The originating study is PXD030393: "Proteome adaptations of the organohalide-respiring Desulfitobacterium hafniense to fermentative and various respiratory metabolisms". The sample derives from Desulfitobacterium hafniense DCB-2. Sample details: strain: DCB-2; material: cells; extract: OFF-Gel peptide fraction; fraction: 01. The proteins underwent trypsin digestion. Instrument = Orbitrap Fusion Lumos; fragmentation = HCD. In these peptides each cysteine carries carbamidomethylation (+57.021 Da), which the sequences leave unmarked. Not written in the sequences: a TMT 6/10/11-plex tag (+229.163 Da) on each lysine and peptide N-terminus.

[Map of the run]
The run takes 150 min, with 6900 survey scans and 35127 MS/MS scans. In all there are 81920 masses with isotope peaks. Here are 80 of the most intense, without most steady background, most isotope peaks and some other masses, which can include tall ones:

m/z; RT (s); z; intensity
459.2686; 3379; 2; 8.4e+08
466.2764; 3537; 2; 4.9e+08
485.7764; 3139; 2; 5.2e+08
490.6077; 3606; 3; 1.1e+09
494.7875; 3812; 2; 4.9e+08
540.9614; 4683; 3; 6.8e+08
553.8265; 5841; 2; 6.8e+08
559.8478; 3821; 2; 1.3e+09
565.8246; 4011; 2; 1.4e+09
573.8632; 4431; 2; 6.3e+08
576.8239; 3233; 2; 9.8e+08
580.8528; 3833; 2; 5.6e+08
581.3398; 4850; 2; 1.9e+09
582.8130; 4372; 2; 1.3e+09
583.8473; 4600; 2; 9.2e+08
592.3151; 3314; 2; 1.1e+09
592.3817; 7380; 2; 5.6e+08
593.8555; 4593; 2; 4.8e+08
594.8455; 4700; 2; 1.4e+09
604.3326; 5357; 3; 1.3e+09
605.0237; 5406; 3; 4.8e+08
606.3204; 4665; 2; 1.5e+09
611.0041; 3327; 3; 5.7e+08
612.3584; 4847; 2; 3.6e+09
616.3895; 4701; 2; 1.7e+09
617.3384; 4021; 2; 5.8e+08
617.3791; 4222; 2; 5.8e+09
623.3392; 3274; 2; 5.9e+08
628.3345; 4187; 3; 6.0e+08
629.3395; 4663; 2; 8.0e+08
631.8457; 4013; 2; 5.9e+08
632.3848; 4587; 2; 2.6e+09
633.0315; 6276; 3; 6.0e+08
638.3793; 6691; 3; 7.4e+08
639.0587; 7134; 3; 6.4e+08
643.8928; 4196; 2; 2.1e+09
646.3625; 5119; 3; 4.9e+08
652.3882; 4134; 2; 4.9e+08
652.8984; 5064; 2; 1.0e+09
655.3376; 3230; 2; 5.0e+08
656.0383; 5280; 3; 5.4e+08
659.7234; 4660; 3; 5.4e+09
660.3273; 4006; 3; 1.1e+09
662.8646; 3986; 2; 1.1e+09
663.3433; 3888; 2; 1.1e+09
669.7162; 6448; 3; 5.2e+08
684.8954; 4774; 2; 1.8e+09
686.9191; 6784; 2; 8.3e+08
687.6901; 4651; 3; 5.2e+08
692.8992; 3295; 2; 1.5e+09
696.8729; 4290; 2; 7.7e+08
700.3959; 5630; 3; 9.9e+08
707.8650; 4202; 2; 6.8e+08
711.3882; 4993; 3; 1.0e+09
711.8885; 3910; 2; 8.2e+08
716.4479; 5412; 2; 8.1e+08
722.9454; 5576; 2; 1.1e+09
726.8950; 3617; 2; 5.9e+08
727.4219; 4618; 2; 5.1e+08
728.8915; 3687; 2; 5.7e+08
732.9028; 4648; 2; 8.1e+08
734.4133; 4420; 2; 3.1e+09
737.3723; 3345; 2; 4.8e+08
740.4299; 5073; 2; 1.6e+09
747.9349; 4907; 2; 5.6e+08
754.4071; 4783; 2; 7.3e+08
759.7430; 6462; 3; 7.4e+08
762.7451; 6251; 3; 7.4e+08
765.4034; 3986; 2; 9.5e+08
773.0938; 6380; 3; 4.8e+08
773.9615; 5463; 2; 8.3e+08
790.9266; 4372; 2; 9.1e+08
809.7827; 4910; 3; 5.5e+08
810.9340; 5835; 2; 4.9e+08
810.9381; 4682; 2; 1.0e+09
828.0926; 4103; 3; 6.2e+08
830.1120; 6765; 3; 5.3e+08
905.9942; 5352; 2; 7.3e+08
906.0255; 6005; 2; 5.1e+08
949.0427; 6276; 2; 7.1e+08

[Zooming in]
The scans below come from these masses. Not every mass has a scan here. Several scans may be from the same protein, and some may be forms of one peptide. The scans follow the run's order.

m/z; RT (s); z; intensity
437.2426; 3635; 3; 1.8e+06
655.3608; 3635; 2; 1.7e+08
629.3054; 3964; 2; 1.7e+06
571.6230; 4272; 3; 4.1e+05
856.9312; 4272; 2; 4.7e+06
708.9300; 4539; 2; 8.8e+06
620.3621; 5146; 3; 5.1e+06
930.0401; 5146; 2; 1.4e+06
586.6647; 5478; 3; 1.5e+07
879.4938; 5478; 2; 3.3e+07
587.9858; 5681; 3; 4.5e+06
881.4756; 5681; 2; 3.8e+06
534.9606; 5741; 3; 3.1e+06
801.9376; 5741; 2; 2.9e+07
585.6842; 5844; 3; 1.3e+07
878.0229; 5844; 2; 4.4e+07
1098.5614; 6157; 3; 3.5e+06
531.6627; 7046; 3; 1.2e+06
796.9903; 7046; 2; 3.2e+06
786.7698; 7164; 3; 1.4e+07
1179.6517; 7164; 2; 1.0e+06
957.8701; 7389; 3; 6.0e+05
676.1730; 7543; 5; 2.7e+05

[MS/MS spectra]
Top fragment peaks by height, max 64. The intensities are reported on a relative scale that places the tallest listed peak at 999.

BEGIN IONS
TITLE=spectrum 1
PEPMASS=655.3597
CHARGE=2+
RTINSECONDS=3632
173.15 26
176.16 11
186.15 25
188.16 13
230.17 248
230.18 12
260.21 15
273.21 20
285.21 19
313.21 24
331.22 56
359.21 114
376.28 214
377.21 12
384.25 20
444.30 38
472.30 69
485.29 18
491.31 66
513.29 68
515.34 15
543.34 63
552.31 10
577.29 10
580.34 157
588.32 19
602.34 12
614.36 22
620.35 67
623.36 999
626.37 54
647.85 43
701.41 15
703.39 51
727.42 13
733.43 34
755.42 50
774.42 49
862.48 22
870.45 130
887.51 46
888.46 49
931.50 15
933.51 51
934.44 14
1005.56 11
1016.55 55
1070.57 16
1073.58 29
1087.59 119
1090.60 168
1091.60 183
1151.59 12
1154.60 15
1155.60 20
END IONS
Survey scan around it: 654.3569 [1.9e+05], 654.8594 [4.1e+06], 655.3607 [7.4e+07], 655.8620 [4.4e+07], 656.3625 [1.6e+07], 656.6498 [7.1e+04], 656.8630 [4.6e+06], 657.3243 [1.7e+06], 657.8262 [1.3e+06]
What it could be: {"M[Oxidation]AEIEDK": 0.90}
Fragment annotation: 230.17 [whole tag], 376.28 [y1], 377.21 [b1], 384.25 [b2-CH4SO], 491.31 [y2], 513.29 [b3-CH4SO], 577.29 [b3], 602.34 [y3-H2O], 620.35 [y3], 623.36 [prec-CH4SO²⁺], 626.37 [b4-CH4SO], 733.43 [y4], 755.42 [b5-CH4SO], 862.48 [y5], 870.45 [b6-CH4SO], 933.51 [y6], 934.44 [b6]

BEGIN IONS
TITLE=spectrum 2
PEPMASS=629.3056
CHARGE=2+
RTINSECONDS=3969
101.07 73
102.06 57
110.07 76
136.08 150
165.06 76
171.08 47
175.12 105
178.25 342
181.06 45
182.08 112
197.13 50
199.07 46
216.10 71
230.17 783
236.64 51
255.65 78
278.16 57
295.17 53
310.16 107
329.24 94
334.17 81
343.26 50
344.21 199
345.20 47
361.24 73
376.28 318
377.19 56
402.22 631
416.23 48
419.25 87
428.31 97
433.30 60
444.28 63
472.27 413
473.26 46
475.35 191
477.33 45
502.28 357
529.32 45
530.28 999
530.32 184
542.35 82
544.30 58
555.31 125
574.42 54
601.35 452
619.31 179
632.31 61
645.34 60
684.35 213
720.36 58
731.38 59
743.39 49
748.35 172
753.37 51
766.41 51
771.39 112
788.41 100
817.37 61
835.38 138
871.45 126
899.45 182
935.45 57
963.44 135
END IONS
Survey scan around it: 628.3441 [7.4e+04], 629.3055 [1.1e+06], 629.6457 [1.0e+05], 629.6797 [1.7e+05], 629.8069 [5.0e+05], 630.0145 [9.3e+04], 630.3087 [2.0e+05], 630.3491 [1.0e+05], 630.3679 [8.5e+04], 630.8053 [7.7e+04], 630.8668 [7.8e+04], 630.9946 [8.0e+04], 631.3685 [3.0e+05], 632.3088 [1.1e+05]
What it could be: {"NQM[Oxidation]ESQLY": 0.99}
Protein: Methylenetetrahydrofolate reductase (Dhaf_0077, B8FY41)
Fragment annotation: 101.07 [immonium Q], 102.06 [immonium E], 136.08 [immonium Y], 182.08 [y1], 230.17 [whole tag], 295.17 [y2], 344.21 [b1], 444.28 [a2], 472.27 [b2], 555.31 [b3-CH4SO], 619.31 [b3], 684.35 [b4-CH4SO], 720.36 [a4], 748.35 [b4], 771.39 [b5-CH4SO], 817.37 [b5-H2O], 835.38 [b5], 899.45 [b6-CH4SO], 935.45 [a6], 963.44 [b6]

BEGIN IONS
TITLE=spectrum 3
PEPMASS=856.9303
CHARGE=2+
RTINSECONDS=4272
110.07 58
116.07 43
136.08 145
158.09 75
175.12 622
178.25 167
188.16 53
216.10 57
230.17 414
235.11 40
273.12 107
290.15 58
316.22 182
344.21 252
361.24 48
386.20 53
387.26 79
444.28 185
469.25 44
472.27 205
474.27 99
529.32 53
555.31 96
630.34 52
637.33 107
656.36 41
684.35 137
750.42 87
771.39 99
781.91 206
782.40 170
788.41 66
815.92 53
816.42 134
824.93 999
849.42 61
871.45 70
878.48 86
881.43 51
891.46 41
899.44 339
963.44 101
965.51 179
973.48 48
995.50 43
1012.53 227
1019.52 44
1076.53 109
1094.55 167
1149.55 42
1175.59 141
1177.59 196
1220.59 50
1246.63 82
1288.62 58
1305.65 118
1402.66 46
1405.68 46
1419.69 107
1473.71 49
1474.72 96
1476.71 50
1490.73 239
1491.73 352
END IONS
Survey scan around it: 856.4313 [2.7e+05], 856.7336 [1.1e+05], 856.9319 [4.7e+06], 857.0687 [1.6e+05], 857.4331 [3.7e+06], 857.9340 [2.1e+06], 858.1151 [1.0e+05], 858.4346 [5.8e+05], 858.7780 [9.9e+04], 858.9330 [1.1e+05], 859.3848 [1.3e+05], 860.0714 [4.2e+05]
Against scan 2, the neutral mass is about 455.25 Da heavier. Recurring here: scan 2's b1, b2 and b6. Shifted by that mass: that scan's y1 to 637.33 (y5 here), y2 to 750.42 (y6 here).
What it could be: {"NQM[Oxidation]ESQLYALDR": 0.99}
Protein: Methylenetetrahydrofolate reductase (Dhaf_0077, B8FY41)
Fragment annotation: 136.08 [immonium Y], 158.09 [y1-NH3], 175.12 [y1], 230.17 [whole tag], 273.12 [y2-NH3], 290.15 [y2], 316.22 [a1], 344.21 [b1], 386.20 [y3-NH3], 444.28 [a2], 472.27 [b2], 474.27 [y4], 555.31 [b3-CH4SO], 637.33 [y5], 684.35 [b4-CH4SO], 750.42 [y6], 771.39 [b5-CH4SO], 824.93 [prec-CH4SO²⁺], 878.48 [y7], 899.44 [b6-CH4SO], 963.44 [b6], 965.51 [y8], 1012.53 [b7-CH4SO], 1076.53 [b7], 1094.55 [y9], 1175.59 [b8-CH4SO], 1177.59 [y10-CH4SO], 1246.63 [b9-CH4SO], 1305.65 [y11-CH4SO]

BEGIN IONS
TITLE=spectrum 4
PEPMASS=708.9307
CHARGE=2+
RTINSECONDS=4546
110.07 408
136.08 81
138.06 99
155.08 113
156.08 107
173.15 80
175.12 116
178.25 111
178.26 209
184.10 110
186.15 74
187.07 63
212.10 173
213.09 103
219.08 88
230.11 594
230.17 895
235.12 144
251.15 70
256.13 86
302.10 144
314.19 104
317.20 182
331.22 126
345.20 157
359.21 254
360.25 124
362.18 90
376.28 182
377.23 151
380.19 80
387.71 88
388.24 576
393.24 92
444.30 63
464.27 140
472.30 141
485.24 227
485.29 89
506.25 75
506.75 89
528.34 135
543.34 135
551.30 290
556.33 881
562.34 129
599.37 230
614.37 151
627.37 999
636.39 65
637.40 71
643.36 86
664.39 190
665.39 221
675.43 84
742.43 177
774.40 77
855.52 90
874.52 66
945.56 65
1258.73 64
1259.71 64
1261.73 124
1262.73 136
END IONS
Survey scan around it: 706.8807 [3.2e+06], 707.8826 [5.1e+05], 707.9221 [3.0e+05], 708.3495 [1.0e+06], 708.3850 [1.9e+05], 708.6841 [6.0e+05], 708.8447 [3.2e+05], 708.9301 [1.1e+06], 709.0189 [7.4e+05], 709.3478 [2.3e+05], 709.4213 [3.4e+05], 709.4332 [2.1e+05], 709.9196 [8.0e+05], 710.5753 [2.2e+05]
What it could be: {"EIAAQIGEK": 0.99}
Protein: Peptide-binding protein (Dhaf_0254, B8G0Q3)
Fragment annotation: 230.17 [whole tag], 331.22 [a1], 359.21 [b1], 376.28 [y1], 444.30 [a2], 472.30 [b2], 543.34 [b3], 562.34 [y3], 614.37 [b4], 675.43 [y4], 742.43 [b5], 855.52 [b6], 874.52 [y6], 945.56 [y7]

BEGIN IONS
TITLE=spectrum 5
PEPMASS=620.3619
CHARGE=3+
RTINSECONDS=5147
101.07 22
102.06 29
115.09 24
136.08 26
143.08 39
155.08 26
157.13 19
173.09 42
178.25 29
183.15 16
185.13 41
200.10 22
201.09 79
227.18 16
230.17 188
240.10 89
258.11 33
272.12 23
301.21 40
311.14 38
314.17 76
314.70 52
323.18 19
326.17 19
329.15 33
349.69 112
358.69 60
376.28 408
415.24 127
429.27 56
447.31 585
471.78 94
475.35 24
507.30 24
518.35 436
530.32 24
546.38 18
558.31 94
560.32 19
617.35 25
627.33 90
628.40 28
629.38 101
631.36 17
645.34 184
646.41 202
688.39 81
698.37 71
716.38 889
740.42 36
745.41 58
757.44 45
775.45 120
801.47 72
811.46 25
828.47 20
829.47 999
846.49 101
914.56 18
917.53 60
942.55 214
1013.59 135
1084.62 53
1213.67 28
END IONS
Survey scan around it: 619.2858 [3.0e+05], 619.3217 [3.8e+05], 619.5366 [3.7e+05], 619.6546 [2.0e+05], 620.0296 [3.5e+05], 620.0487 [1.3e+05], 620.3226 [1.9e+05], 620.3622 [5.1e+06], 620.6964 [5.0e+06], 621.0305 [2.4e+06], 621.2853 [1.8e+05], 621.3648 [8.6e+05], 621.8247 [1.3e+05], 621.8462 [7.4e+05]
What it could be: {"AQESALLAAEQAAK": 0.99}
Protein: Methylenetetrahydrofolate reductase (Dhaf_0077, B8FY41)
Fragment annotation: 101.07 [immonium Q], 102.06 [immonium E], 115.09 [int(AA-CO)], 143.08 [int(AA)], 157.13 [int(AL-CO)], 173.09 [int(AE-CO)], 185.13 [int(AL)], 200.10 [int(QA)], 201.09 [int(AE)], 227.18 [int(LL)], 230.17 [whole tag], 240.10 [int(QE-H2O)], 258.11 [int(QE)], 272.12 [int(AAE)], 301.21 [b1], 311.14 [int(AEQ-H2O)], 329.15 [int(AEQ)], 376.28 [y1], 415.24 [y6-NH3²⁺], 429.27 [b2], 447.31 [y2], 507.30 [y8-NH3²⁺], 518.35 [y3], 530.32 [a3], 558.31 [b3], 617.35 [a4], 627.33 [b4-H2O], 628.40 [y4-H2O], 629.38 [y4-NH3], 645.34 [b4], 646.41 [y4], 688.39 [a5], 698.37 [b5-H2O], 716.38 [b5], 757.44 [y5-H2O], 775.45 [y5], 801.47 [a6], 811.46 [b6-H2O], 829.47 [b6], 846.49 [y6], 914.56 [a7], 917.53 [y7], 942.55 [b7], 1013.59 [b8], 1084.62 [b9], 1213.67 [b10]

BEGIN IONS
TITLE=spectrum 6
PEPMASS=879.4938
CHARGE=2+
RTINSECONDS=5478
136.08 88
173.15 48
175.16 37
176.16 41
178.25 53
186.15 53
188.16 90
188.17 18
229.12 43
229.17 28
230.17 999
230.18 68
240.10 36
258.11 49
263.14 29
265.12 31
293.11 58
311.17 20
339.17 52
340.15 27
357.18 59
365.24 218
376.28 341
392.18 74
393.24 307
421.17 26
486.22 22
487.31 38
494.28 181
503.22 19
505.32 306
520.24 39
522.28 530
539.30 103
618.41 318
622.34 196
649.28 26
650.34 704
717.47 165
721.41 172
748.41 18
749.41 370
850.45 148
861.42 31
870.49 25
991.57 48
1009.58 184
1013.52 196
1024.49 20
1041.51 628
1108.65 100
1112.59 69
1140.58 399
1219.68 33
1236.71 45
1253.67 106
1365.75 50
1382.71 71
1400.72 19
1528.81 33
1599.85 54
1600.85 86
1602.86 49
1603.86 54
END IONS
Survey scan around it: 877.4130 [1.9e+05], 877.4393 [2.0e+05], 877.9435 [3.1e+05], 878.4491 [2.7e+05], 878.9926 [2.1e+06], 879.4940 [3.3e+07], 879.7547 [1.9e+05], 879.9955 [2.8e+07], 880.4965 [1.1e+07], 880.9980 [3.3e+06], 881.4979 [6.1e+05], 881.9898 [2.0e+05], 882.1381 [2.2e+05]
What it could be: {"YEQVEYVIEK": 0.99}
Protein: Methylenetetrahydrofolate reductase (Dhaf_0077, B8FY41)
Fragment annotation: 136.08 [immonium Y], 229.12 [int(VE)], 230.17 [whole tag], 240.10 [int(EQ-H2O)], 258.11 [int(EQ)], 263.14 [int(YV)], 265.12 [int(EY-CO)], 293.11 [int(EY)], 339.17 [int(EQV-H2O)], 357.18 [int(EQV)], 365.24 [a1], 376.28 [y1], 392.18 [int(VEY)], 393.24 [b1], 486.22 [int(EQVE)], 487.31 [y2-H2O], 494.28 [a2], 505.32 [y2], 520.24 [int(QVEY)], 522.28 [b2], 618.41 [y3], 622.34 [a3], 650.34 [b3], 717.47 [y4], 721.41 [a4], 749.41 [b4], 861.42 [b5-NH3], 870.49 [prec-H2O²⁺], 991.57 [y6-H2O], 1009.58 [y6], 1013.52 [a6], 1024.49 [b6-NH3], 1041.51 [b6], 1108.65 [y7], 1112.59 [a7], 1140.58 [b7], 1219.68 [y8-NH3], 1236.71 [y8], 1253.67 [b8], 1365.75 [y9], 1382.71 [b9]

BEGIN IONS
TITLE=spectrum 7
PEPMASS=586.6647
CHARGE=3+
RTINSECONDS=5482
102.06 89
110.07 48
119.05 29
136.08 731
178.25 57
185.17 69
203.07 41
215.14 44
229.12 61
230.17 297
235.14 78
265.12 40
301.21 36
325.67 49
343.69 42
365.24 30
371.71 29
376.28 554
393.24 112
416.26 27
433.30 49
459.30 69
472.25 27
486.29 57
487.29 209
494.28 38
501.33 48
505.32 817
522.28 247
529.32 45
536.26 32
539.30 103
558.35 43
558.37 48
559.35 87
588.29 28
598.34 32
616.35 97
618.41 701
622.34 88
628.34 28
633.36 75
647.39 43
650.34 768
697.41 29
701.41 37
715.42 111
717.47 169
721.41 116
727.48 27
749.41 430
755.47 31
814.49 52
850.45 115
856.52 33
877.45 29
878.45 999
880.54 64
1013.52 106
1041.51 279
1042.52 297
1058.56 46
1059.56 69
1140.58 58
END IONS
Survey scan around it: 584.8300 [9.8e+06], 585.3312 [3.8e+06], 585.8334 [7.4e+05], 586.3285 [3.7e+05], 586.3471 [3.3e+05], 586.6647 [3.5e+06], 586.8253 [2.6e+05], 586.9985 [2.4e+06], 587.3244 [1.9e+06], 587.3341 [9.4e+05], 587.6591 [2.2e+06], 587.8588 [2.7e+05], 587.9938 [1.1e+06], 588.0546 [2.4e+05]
The same neutral mass as scan 6, in a different charge state and at about the same time. Shared peaks include scan 6's b3, b4, b6, b7, y1, y2, y3 and y4.
What it could be: {"YEQVEYVIEK": 0.99}
Protein: Methylenetetrahydrofolate reductase (Dhaf_0077, B8FY41)
Fragment annotation: 102.06 [immonium E], 136.08 [immonium Y], 229.12 [int(VE)], 230.17 [whole tag], 365.24 [a1], 376.28 [y1], 393.24 [b1], 494.28 [a2], 505.32 [y2], 522.28 [b2], 618.41 [y3], 622.34 [a3], 650.34 [b3], 717.47 [y4], 721.41 [a4], 749.41 [b4], 850.45 [a5], 878.45 [b5], 880.54 [y5], 1013.52 [a6], 1041.51 [b6], 1042.52 [b6 13C], 1140.58 [b7]

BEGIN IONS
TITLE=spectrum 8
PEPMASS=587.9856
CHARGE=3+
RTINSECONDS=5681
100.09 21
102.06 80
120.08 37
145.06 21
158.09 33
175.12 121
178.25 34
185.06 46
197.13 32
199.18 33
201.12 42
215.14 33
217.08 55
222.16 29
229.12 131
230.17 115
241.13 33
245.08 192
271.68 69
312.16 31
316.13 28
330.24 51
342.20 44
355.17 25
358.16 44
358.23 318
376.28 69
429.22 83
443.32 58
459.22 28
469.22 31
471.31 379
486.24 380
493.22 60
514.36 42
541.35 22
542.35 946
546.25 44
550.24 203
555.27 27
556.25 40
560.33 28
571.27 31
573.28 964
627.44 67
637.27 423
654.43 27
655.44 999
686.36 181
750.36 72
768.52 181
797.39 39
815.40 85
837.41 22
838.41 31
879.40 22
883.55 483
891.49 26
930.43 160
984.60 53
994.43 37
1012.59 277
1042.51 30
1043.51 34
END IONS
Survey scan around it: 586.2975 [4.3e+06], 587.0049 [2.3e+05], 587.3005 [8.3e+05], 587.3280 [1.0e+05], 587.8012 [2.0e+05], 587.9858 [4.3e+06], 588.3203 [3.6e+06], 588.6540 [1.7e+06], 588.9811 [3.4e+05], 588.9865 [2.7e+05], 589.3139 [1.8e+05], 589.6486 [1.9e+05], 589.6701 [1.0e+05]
What it could be: {"QIALIDEISGGNM[Oxidation]R": 0.99}
Protein: phosphoribosylaminoimidazolesuccinocarboxamide synthase (Dhaf_0799, B8FWX6)
Fragment annotation: 102.06 [immonium E], 145.06 [int(SG)], 158.09 [y1-NH3], 175.12 [y1], 201.12 [int(IS)], 217.08 [int(DE-CO)], 229.12 [int(ID)], 230.17 [whole tag], 245.08 [int(DE)], 316.13 [int(SGGN)], 330.24 [a1], 342.20 [int(LID)], 358.16 [int(IDE)], 358.23 [b1], 429.22 [y4-CH4SO], 443.32 [a2], 471.31 [b2], 486.24 [y5-CH4SO], 493.22 [y4], 514.36 [a3], 542.35 [b3], 550.24 [y5], 573.28 [y6-CH4SO], 627.44 [a4], 637.27 [y6], 655.44 [b4], 686.36 [y7-CH4SO], 750.36 [y7], 768.52 [b5], 815.40 [y8-CH4SO], 879.40 [y8], 883.55 [b6], 930.43 [y9-CH4SO], 984.60 [a7], 994.43 [y9], 1012.59 [b7], 1043.51 [y10-CH4SO]

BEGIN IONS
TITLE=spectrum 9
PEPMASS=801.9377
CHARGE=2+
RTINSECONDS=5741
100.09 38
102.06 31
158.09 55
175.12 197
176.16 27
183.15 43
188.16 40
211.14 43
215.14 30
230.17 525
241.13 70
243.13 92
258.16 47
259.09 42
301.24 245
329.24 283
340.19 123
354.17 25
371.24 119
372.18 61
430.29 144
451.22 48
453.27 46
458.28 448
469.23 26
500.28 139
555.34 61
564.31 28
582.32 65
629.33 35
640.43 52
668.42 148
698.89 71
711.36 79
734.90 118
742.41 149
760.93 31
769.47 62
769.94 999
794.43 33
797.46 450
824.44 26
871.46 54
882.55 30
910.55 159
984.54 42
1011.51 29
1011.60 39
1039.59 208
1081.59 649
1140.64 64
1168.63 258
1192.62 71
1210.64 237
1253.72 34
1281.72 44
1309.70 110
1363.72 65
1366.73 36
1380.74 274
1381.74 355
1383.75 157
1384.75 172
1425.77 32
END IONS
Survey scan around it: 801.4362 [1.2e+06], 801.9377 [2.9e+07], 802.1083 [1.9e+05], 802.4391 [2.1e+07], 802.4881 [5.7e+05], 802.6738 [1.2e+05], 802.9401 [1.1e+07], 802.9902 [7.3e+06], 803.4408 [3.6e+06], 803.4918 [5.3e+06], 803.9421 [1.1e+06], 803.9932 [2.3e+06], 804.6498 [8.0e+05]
What it could be: {"VEPLELEELM[Oxidation]R": 0.99}
Protein: phosphoribosylaminoimidazolesuccinocarboxamide synthase (Dhaf_0799, B8FWX6)
Fragment annotation: 102.06 [immonium E], 158.09 [y1-NH3], 175.12 [y1], 230.17 [whole tag], 258.16 [y2-CH4SO], 301.24 [a1], 329.24 [b1], 340.19 [int(EPL)], 354.17 [int(ELE-H2O)], 371.24 [y3-CH4SO], 372.18 [int(ELE)], 430.29 [a2], 453.27 [int(PLEL)], 458.28 [b2], 469.23 [int(EPLE)], 500.28 [y4-CH4SO], 555.34 [b3], 582.32 [int(PLELE)], 629.33 [y5-CH4SO], 640.43 [a4], 668.42 [b4], 711.36 [int(PLELEE)], 742.41 [y6-CH4SO], 769.47 [a5], 769.94 [prec-CH4SO²⁺], 797.46 [b5], 871.46 [y7-CH4SO], 882.55 [a6], 910.55 [b6], 984.54 [y8-CH4SO], 1011.60 [a7], 1039.59 [b7], 1081.59 [y9-CH4SO], 1140.64 [a8], 1168.63 [b8], 1210.64 [y10-CH4SO], 1253.72 [a9], 1281.72 [b9]

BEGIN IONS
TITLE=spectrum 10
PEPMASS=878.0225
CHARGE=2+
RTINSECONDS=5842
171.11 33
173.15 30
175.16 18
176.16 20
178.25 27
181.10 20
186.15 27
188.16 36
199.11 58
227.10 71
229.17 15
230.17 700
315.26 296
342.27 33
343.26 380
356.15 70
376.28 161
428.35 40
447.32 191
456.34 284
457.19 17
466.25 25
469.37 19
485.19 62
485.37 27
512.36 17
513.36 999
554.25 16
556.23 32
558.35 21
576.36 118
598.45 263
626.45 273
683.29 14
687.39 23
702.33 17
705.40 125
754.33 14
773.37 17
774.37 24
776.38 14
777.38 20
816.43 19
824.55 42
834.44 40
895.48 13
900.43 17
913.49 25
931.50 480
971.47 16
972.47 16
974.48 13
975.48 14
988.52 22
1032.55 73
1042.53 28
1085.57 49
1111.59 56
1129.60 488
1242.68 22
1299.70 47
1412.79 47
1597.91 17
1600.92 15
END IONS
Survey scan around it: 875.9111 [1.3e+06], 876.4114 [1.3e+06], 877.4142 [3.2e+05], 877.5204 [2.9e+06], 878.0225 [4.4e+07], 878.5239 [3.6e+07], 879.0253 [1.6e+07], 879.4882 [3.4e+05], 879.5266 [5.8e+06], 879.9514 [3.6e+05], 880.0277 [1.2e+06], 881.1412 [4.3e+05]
What it could be: {"ILGIPTPEEEAK": 0.99}
Protein: Methylenetetrahydrofolate reductase (Dhaf_0077, B8FY41)
Fragment annotation: 171.11 [int(LG)], 181.10 [int(PT-H2O)], 199.11 [int(PT)], 227.10 [int(PE)], 230.17 [whole tag], 315.26 [a1], 343.26 [b1], 356.15 [int(PEE)], 376.28 [y1], 428.35 [a2], 447.32 [y2], 456.34 [b2], 457.19 [int(TPEE)], 466.25 [y6²⁺], 485.19 [int(PEEE)], 485.37 [a3], 513.36 [b3], 554.25 [int(PTPEE)], 556.23 [int(PEEEA)], 558.35 [y3-H2O], 576.36 [y3], 598.45 [a4], 626.45 [b4], 683.29 [int(PTPEEE)], 687.39 [y4-H2O], 705.40 [y4], 816.43 [y5-H2O], 824.55 [b6], 834.44 [y5], 913.49 [y6-H2O], 931.50 [y6], 1032.55 [y7], 1111.59 [y8-H2O], 1129.60 [y8], 1242.68 [y9], 1299.70 [y10], 1412.79 [y11]

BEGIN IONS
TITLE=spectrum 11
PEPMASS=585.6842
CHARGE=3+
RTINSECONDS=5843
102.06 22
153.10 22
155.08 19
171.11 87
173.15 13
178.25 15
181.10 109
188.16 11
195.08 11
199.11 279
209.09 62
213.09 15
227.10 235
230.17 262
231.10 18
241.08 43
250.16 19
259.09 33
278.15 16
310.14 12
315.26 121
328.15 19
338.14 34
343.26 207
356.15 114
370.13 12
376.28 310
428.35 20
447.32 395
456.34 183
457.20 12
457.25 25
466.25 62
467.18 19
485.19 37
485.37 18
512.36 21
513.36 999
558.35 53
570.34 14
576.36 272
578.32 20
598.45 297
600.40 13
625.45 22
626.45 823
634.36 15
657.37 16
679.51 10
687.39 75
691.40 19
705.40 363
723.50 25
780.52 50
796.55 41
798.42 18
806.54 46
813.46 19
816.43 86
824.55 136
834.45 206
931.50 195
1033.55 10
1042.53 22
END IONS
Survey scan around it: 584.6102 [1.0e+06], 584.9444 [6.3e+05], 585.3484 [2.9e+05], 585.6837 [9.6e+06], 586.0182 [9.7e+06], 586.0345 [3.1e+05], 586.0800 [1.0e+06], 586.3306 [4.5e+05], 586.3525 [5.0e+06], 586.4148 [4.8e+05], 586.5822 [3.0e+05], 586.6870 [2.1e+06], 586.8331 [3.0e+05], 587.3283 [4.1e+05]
Same neutral mass as scan 10, at another charge and at about the same time. Shared peaks include that scan's b6, y1, y2, y3, y4, y5, y6 and y6²⁺.
What it could be: {"ILGIPTPEEEAK": 0.99}
Protein: Methylenetetrahydrofolate reductase (Dhaf_0077, B8FY41)
Fragment annotation: 102.06 [immonium E], 171.11 [int(LG)], 181.10 [int(PT-H2O)], 199.11 [int(PT)], 209.09 [int(PE-H2O)], 227.10 [int(PE)], 230.17 [whole tag], 231.10 [int(EE-CO)], 241.08 [int(EE-H2O)], 259.09 [int(EE)], 310.14 [int(TPE-H2O)], 315.26 [a1], 328.15 [int(TPE)], 338.14 [int(PEE-H2O)], 343.26 [b1], 356.15 [int(PEE)], 376.28 [y1], 428.35 [a2], 447.32 [y2], 456.34 [b2], 457.20 [int(TPEE)], 457.25 [y6-H2O²⁺], 466.25 [y6²⁺], 485.19 [int(PEEE)], 485.37 [a3], 513.36 [b3], 558.35 [y3-H2O], 576.36 [y3], 598.45 [a4], 626.45 [b4], 687.39 [y4-H2O], 705.40 [y4], 723.50 [b5], 796.55 [a6], 806.54 [b6-H2O], 816.43 [y5-H2O], 824.55 [b6], 834.45 [y5], 931.50 [y6]

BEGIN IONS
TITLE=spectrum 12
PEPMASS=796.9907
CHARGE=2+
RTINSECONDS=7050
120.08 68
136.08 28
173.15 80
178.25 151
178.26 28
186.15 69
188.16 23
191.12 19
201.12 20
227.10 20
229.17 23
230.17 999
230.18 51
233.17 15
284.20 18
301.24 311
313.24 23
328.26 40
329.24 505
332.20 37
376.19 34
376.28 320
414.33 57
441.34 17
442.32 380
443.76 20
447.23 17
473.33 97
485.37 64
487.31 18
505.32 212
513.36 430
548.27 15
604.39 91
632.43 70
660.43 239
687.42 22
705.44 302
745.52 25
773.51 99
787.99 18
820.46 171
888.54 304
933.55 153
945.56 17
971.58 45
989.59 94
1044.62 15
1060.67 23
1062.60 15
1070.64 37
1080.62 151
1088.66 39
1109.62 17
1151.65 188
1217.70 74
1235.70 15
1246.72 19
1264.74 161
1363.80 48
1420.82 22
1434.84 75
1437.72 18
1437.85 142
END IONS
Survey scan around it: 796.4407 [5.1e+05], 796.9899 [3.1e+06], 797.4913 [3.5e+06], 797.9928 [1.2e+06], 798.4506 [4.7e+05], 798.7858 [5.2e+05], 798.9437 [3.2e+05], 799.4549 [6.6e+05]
What it could be: {"VLAFLDTVEK": 0.99}
Protein: Peptide-binding protein (Dhaf_0254, B8G0Q3)
Fragment annotation: 120.08 [immonium F], 201.12 [int(TV)], 230.17 [whole tag], 301.24 [a1], 329.24 [b1], 332.20 [int(LAF)], 376.19 [int(FLD)], 376.28 [y1], 414.33 [a2], 442.32 [b2], 447.23 [int(AFLD)], 485.37 [a3], 487.31 [y2-H2O], 505.32 [y2], 513.36 [b3], 604.39 [y3], 632.43 [a4], 660.43 [b4], 687.42 [y4-H2O], 705.44 [y4], 745.52 [a5], 773.51 [b5], 787.99 [prec-H2O²⁺], 820.46 [y5], 888.54 [b6], 933.55 [y6], 971.58 [b7-H2O], 989.59 [b7], 1060.67 [a8], 1062.60 [y7-H2O], 1070.64 [b8-H2O], 1080.62 [y7], 1088.66 [b8], 1151.65 [y8], 1217.70 [b9], 1246.72 [y9-H2O], 1264.74 [y9]

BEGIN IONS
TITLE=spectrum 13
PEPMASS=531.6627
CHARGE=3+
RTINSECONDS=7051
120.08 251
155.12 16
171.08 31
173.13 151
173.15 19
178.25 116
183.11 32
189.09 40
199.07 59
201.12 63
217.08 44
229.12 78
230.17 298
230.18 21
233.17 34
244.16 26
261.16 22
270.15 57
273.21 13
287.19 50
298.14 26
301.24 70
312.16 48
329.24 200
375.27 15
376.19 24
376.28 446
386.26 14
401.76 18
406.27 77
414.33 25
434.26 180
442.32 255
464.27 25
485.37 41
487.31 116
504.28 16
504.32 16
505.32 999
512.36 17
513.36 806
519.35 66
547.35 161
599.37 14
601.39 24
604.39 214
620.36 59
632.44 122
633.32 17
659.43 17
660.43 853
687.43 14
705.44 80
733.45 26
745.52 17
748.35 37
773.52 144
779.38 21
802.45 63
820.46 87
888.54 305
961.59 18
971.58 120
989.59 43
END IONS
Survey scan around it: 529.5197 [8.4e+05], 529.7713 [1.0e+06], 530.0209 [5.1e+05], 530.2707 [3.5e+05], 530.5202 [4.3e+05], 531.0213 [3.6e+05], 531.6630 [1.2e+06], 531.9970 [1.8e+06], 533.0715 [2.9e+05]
Same neutral mass as scan 12, in a different charge state and at about the same time. The peaks in common include scan 12's b5, b6, b7, y1, y2, y3, y4 and y5.
What it could be: {"VLAFLDTVEK": 0.99}
Protein: Peptide-binding protein (Dhaf_0254, B8G0Q3)
Fragment annotation: 120.08 [immonium F], 173.13 [int(TV-CO)], 183.11 [int(TV-H2O)], 189.09 [int(DT-CO)], 199.07 [int(DT-H2O)], 201.12 [int(TV)], 217.08 [int(DT)], 229.12 [int(LD)], 230.17 [whole tag], 233.17 [int(FL-CO)], 244.16 [y2-H2O²⁺], 261.16 [int(FL)], 301.24 [a1], 329.24 [b1], 376.19 [int(FLD)], 376.28 [y1], 414.33 [a2], 442.32 [b2], 485.37 [a3], 487.31 [y2-H2O], 505.32 [y2], 513.36 [b3], 604.39 [y3], 632.44 [a4], 660.43 [b4], 687.43 [y4-H2O], 705.44 [y4], 745.52 [a5], 773.52 [b5], 802.45 [y5-H2O], 820.46 [y5], 888.54 [b6], 961.59 [a7], 971.58 [b7-H2O], 989.59 [b7]

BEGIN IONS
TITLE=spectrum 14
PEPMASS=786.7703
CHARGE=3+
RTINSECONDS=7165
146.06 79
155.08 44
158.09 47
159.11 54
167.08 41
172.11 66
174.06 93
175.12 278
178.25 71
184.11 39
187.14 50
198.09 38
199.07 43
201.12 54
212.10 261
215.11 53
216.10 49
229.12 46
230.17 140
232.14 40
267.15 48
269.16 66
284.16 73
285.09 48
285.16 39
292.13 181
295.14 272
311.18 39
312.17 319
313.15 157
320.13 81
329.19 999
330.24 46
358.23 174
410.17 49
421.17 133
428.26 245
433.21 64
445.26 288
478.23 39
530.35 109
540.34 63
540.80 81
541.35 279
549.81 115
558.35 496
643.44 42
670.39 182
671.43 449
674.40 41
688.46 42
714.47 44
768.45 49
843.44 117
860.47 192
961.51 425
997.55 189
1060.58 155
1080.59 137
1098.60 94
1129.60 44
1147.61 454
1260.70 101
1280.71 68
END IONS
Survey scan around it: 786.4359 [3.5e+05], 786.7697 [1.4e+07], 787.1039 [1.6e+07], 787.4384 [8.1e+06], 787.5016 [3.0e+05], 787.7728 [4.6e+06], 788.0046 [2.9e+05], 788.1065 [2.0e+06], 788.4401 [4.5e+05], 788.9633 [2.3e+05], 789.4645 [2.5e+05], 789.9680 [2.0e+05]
What it could be: {"QSLLDPNTLSVTW[Trp->Kynurenin]ELVPGR": 0.90}
Protein: Methylenetetrahydrofolate reductase (Dhaf_0077, B8FY41)
Fragment annotation: 155.08 [int(PG)], 158.09 [y1-NH3], 175.12 [y1], 184.11 [int(PN-CO)], 198.09 [int(NT-H2O)], 201.12 [int(SL)], 212.10 [int(PN)], 215.11 [y2-NH3], 216.10 [int(NT)], 229.12 [int(LD)], 230.17 [whole tag], 232.14 [y2], 292.13 [int(TW[Trp->Kynurenin])], 295.14 [int(PNT-H2O)], 311.18 [y3-H2O], 312.17 [y3-NH3], 313.15 [int(PNT)], 320.13 [int(W[Trp->Kynurenin]E)], 329.19 [y3], 330.24 [a1], 358.23 [b1], 421.17 [int(TW[Trp->Kynurenin]E)], 428.26 [y4], 433.21 [int(W[Trp->Kynurenin]EL)], 445.26 [b2], 478.23 [int(SVTW[Trp->Kynurenin])], 530.35 [a3], 540.34 [b3-H2O], 541.35 [y5], 558.35 [b3], 643.44 [a4], 670.39 [y6], 671.43 [b4], 768.45 [b5-H2O], 843.44 [y7-NH3], 860.47 [y7], 961.51 [y8], 997.55 [b7], 1060.58 [y9], 1080.59 [b8-H2O], 1098.60 [b8], 1129.60 [y10-H2O], 1147.61 [y10], 1260.70 [y11], 1280.71 [b10-H2O]

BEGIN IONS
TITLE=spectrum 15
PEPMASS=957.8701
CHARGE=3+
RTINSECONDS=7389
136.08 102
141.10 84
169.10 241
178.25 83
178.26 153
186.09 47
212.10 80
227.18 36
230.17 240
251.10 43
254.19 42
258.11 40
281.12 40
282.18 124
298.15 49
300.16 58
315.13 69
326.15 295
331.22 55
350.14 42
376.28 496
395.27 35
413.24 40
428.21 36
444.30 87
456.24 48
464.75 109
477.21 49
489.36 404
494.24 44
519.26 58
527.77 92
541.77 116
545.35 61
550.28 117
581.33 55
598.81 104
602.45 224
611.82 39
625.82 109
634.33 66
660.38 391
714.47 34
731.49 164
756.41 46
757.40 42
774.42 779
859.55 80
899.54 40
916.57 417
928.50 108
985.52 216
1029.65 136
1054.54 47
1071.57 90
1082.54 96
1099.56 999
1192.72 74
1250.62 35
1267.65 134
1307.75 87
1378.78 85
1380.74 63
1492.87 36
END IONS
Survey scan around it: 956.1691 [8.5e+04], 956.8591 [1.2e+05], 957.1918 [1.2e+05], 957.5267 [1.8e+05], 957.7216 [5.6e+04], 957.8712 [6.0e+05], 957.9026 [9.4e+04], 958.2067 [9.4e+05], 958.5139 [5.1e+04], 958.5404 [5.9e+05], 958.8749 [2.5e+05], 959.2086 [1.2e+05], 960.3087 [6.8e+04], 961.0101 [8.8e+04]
What it could be: {"TITDNPGGNPAILADYLGQEILK": 0.99}
Protein: Methylenetetrahydrofolate reductase (Dhaf_0077, B8FY41)
Fragment annotation: 136.08 [immonium Y], 141.10 [int(PA-CO)], 169.10 [int(PA)], 186.09 [int(GQ)], 212.10 [int(NP)], 227.18 [int(IL)], 230.17 [whole tag], 258.11 [int(QE)], 282.18 [int(PAI)], 300.16 [int(LAD)], 315.13 [int(GQE)], 326.15 [int(NPGG)], 331.22 [b1], 350.14 [int(ADY)], 376.28 [y1], 395.27 [int(PAIL)], 413.24 [int(ILAD)], 428.21 [int(LGQE)], 444.30 [b2], 489.36 [y2], 494.24 [int(PGGNPA)], 545.35 [b3], 581.33 [int(PAILAD)], 602.45 [y3], 660.38 [b4], 731.49 [y4], 756.41 [b5-H2O], 757.40 [b5-NH3], 774.42 [b5], 859.55 [y5], 899.54 [y6-NH3], 916.57 [y6], 928.50 [b7], 985.52 [b8], 1029.65 [y7], 1071.57 [a9], 1082.54 [b9-NH3], 1099.56 [b9], 1192.72 [y8], 1250.62 [b11-NH3], 1267.65 [b11], 1307.75 [y9], 1378.78 [y10], 1380.74 [b12]

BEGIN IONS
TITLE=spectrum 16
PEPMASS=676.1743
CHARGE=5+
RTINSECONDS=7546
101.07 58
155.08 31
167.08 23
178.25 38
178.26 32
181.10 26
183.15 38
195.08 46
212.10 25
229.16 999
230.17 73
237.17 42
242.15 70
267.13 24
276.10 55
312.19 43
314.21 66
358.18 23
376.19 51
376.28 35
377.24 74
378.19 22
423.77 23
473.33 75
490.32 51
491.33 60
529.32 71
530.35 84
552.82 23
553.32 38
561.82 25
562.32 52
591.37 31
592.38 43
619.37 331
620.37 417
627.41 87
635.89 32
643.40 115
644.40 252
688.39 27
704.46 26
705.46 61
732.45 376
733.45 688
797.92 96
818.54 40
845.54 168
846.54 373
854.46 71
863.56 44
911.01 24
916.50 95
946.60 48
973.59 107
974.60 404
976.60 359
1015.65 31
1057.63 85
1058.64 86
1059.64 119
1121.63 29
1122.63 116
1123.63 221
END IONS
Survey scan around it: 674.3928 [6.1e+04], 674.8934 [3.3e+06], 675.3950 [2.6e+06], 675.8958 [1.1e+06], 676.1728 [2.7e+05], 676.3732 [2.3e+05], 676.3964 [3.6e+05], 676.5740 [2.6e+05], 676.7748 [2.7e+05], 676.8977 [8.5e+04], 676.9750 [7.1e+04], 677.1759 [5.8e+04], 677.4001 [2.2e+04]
What it could be: {"PVFDLDPTHTLELIAQM[Oxidation]NEGLGIPGPK": 0.80, "PVFDLDPTHTLELIAQMNEGLGIP[Oxidation]GPK": 0.10}
Protein: Methylenetetrahydrofolate reductase (Dhaf_0077, B8FY41)
Fragment annotation (best match): 101.07 [immonium Q], 230.17 [whole tag], 237.17 [y2²⁺], 314.21 [y4²⁺], 376.28 [y1], 473.33 [y2], 530.35 [y3], 627.41 [y4], 688.39 [b4], 797.92 [b12²⁺], 854.46 [b13²⁺], 911.01 [b14²⁺], 916.50 [b6]

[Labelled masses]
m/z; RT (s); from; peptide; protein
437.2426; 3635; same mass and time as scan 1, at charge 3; M[Oxidation]AEIEDK; -
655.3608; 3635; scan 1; M[Oxidation]AEIEDK; -
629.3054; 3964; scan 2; NQM[Oxidation]ESQLY; Methylenetetrahydrofolate reductase (B8FY41)
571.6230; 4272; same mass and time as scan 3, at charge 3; NQM[Oxidation]ESQLYALDR; Methylenetetrahydrofolate reductase (B8FY41)
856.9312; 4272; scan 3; NQM[Oxidation]ESQLYALDR; Methylenetetrahydrofolate reductase (B8FY41)
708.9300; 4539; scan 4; EIAAQIGEK; Peptide-binding protein (B8G0Q3)
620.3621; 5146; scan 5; AQESALLAAEQAAK; Methylenetetrahydrofolate reductase (B8FY41)
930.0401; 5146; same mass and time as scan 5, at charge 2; AQESALLAAEQAAK; Methylenetetrahydrofolate reductase (B8FY41)
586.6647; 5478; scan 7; YEQVEYVIEK; Methylenetetrahydrofolate reductase (B8FY41)
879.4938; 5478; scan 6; YEQVEYVIEK; Methylenetetrahydrofolate reductase (B8FY41)
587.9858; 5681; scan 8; QIALIDEISGGNM[Oxidation]R; phosphoribosylaminoimidazolesuccinocarboxamide synthase (B8FWX6)
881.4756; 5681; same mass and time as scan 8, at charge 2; QIALIDEISGGNM[Oxidation]R; phosphoribosylaminoimidazolesuccinocarboxamide synthase (B8FWX6)
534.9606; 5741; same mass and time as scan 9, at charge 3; VEPLELEELM[Oxidation]R; phosphoribosylaminoimidazolesuccinocarboxamide synthase (B8FWX6)
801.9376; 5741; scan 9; VEPLELEELM[Oxidation]R; phosphoribosylaminoimidazolesuccinocarboxamide synthase (B8FWX6)
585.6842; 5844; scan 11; ILGIPTPEEEAK; Methylenetetrahydrofolate reductase (B8FY41)
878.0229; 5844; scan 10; ILGIPTPEEEAK; Methylenetetrahydrofolate reductase (B8FY41)
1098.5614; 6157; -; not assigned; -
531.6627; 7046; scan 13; VLAFLDTVEK; Peptide-binding protein (B8G0Q3)
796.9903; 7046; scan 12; VLAFLDTVEK; Peptide-binding protein (B8G0Q3)
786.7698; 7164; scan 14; QSLLDPNTLSVTW[Trp->Kynurenin]ELVPGR; Methylenetetrahydrofolate reductase (B8FY41)
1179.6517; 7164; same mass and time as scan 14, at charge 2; QSLLDPNTLSVTW[Trp->Kynurenin]ELVPGR; Methylenetetrahydrofolate reductase (B8FY41)
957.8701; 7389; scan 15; TITDNPGGNPAILADYLGQEILK; Methylenetetrahydrofolate reductase (B8FY41)
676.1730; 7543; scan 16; PVFDLDPTHTLELIAQM[Oxidation]NEGLGIPGPK (site uncertain); Methylenetetrahydrofolate reductase (B8FY41)

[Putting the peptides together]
- Scans 2, 3, 5, 6, 7, 10, 11, 14, 15 and 16: 8 peptides of Methylenetetrahydrofolate reductase (Dhaf_0077, B8FY41). These scans cover residues 7-25, 31-44, 52-74, 91-102, 126-152, 298-307 and 504-515 of its 523 residues.
- Scans 4, 12 and 13: 2 peptides of Peptide-binding protein (Dhaf_0254, B8G0Q3). These scans cover residues 14-23 and 28-36 of its 73 residues.
- Scans 8 and 9: 2 peptides of phosphoribosylaminoimidazolesuccinocarboxamide synthase (Dhaf_0799, B8FWX6). These scans cover residues 195-208 and 216-226 of its 226 residues.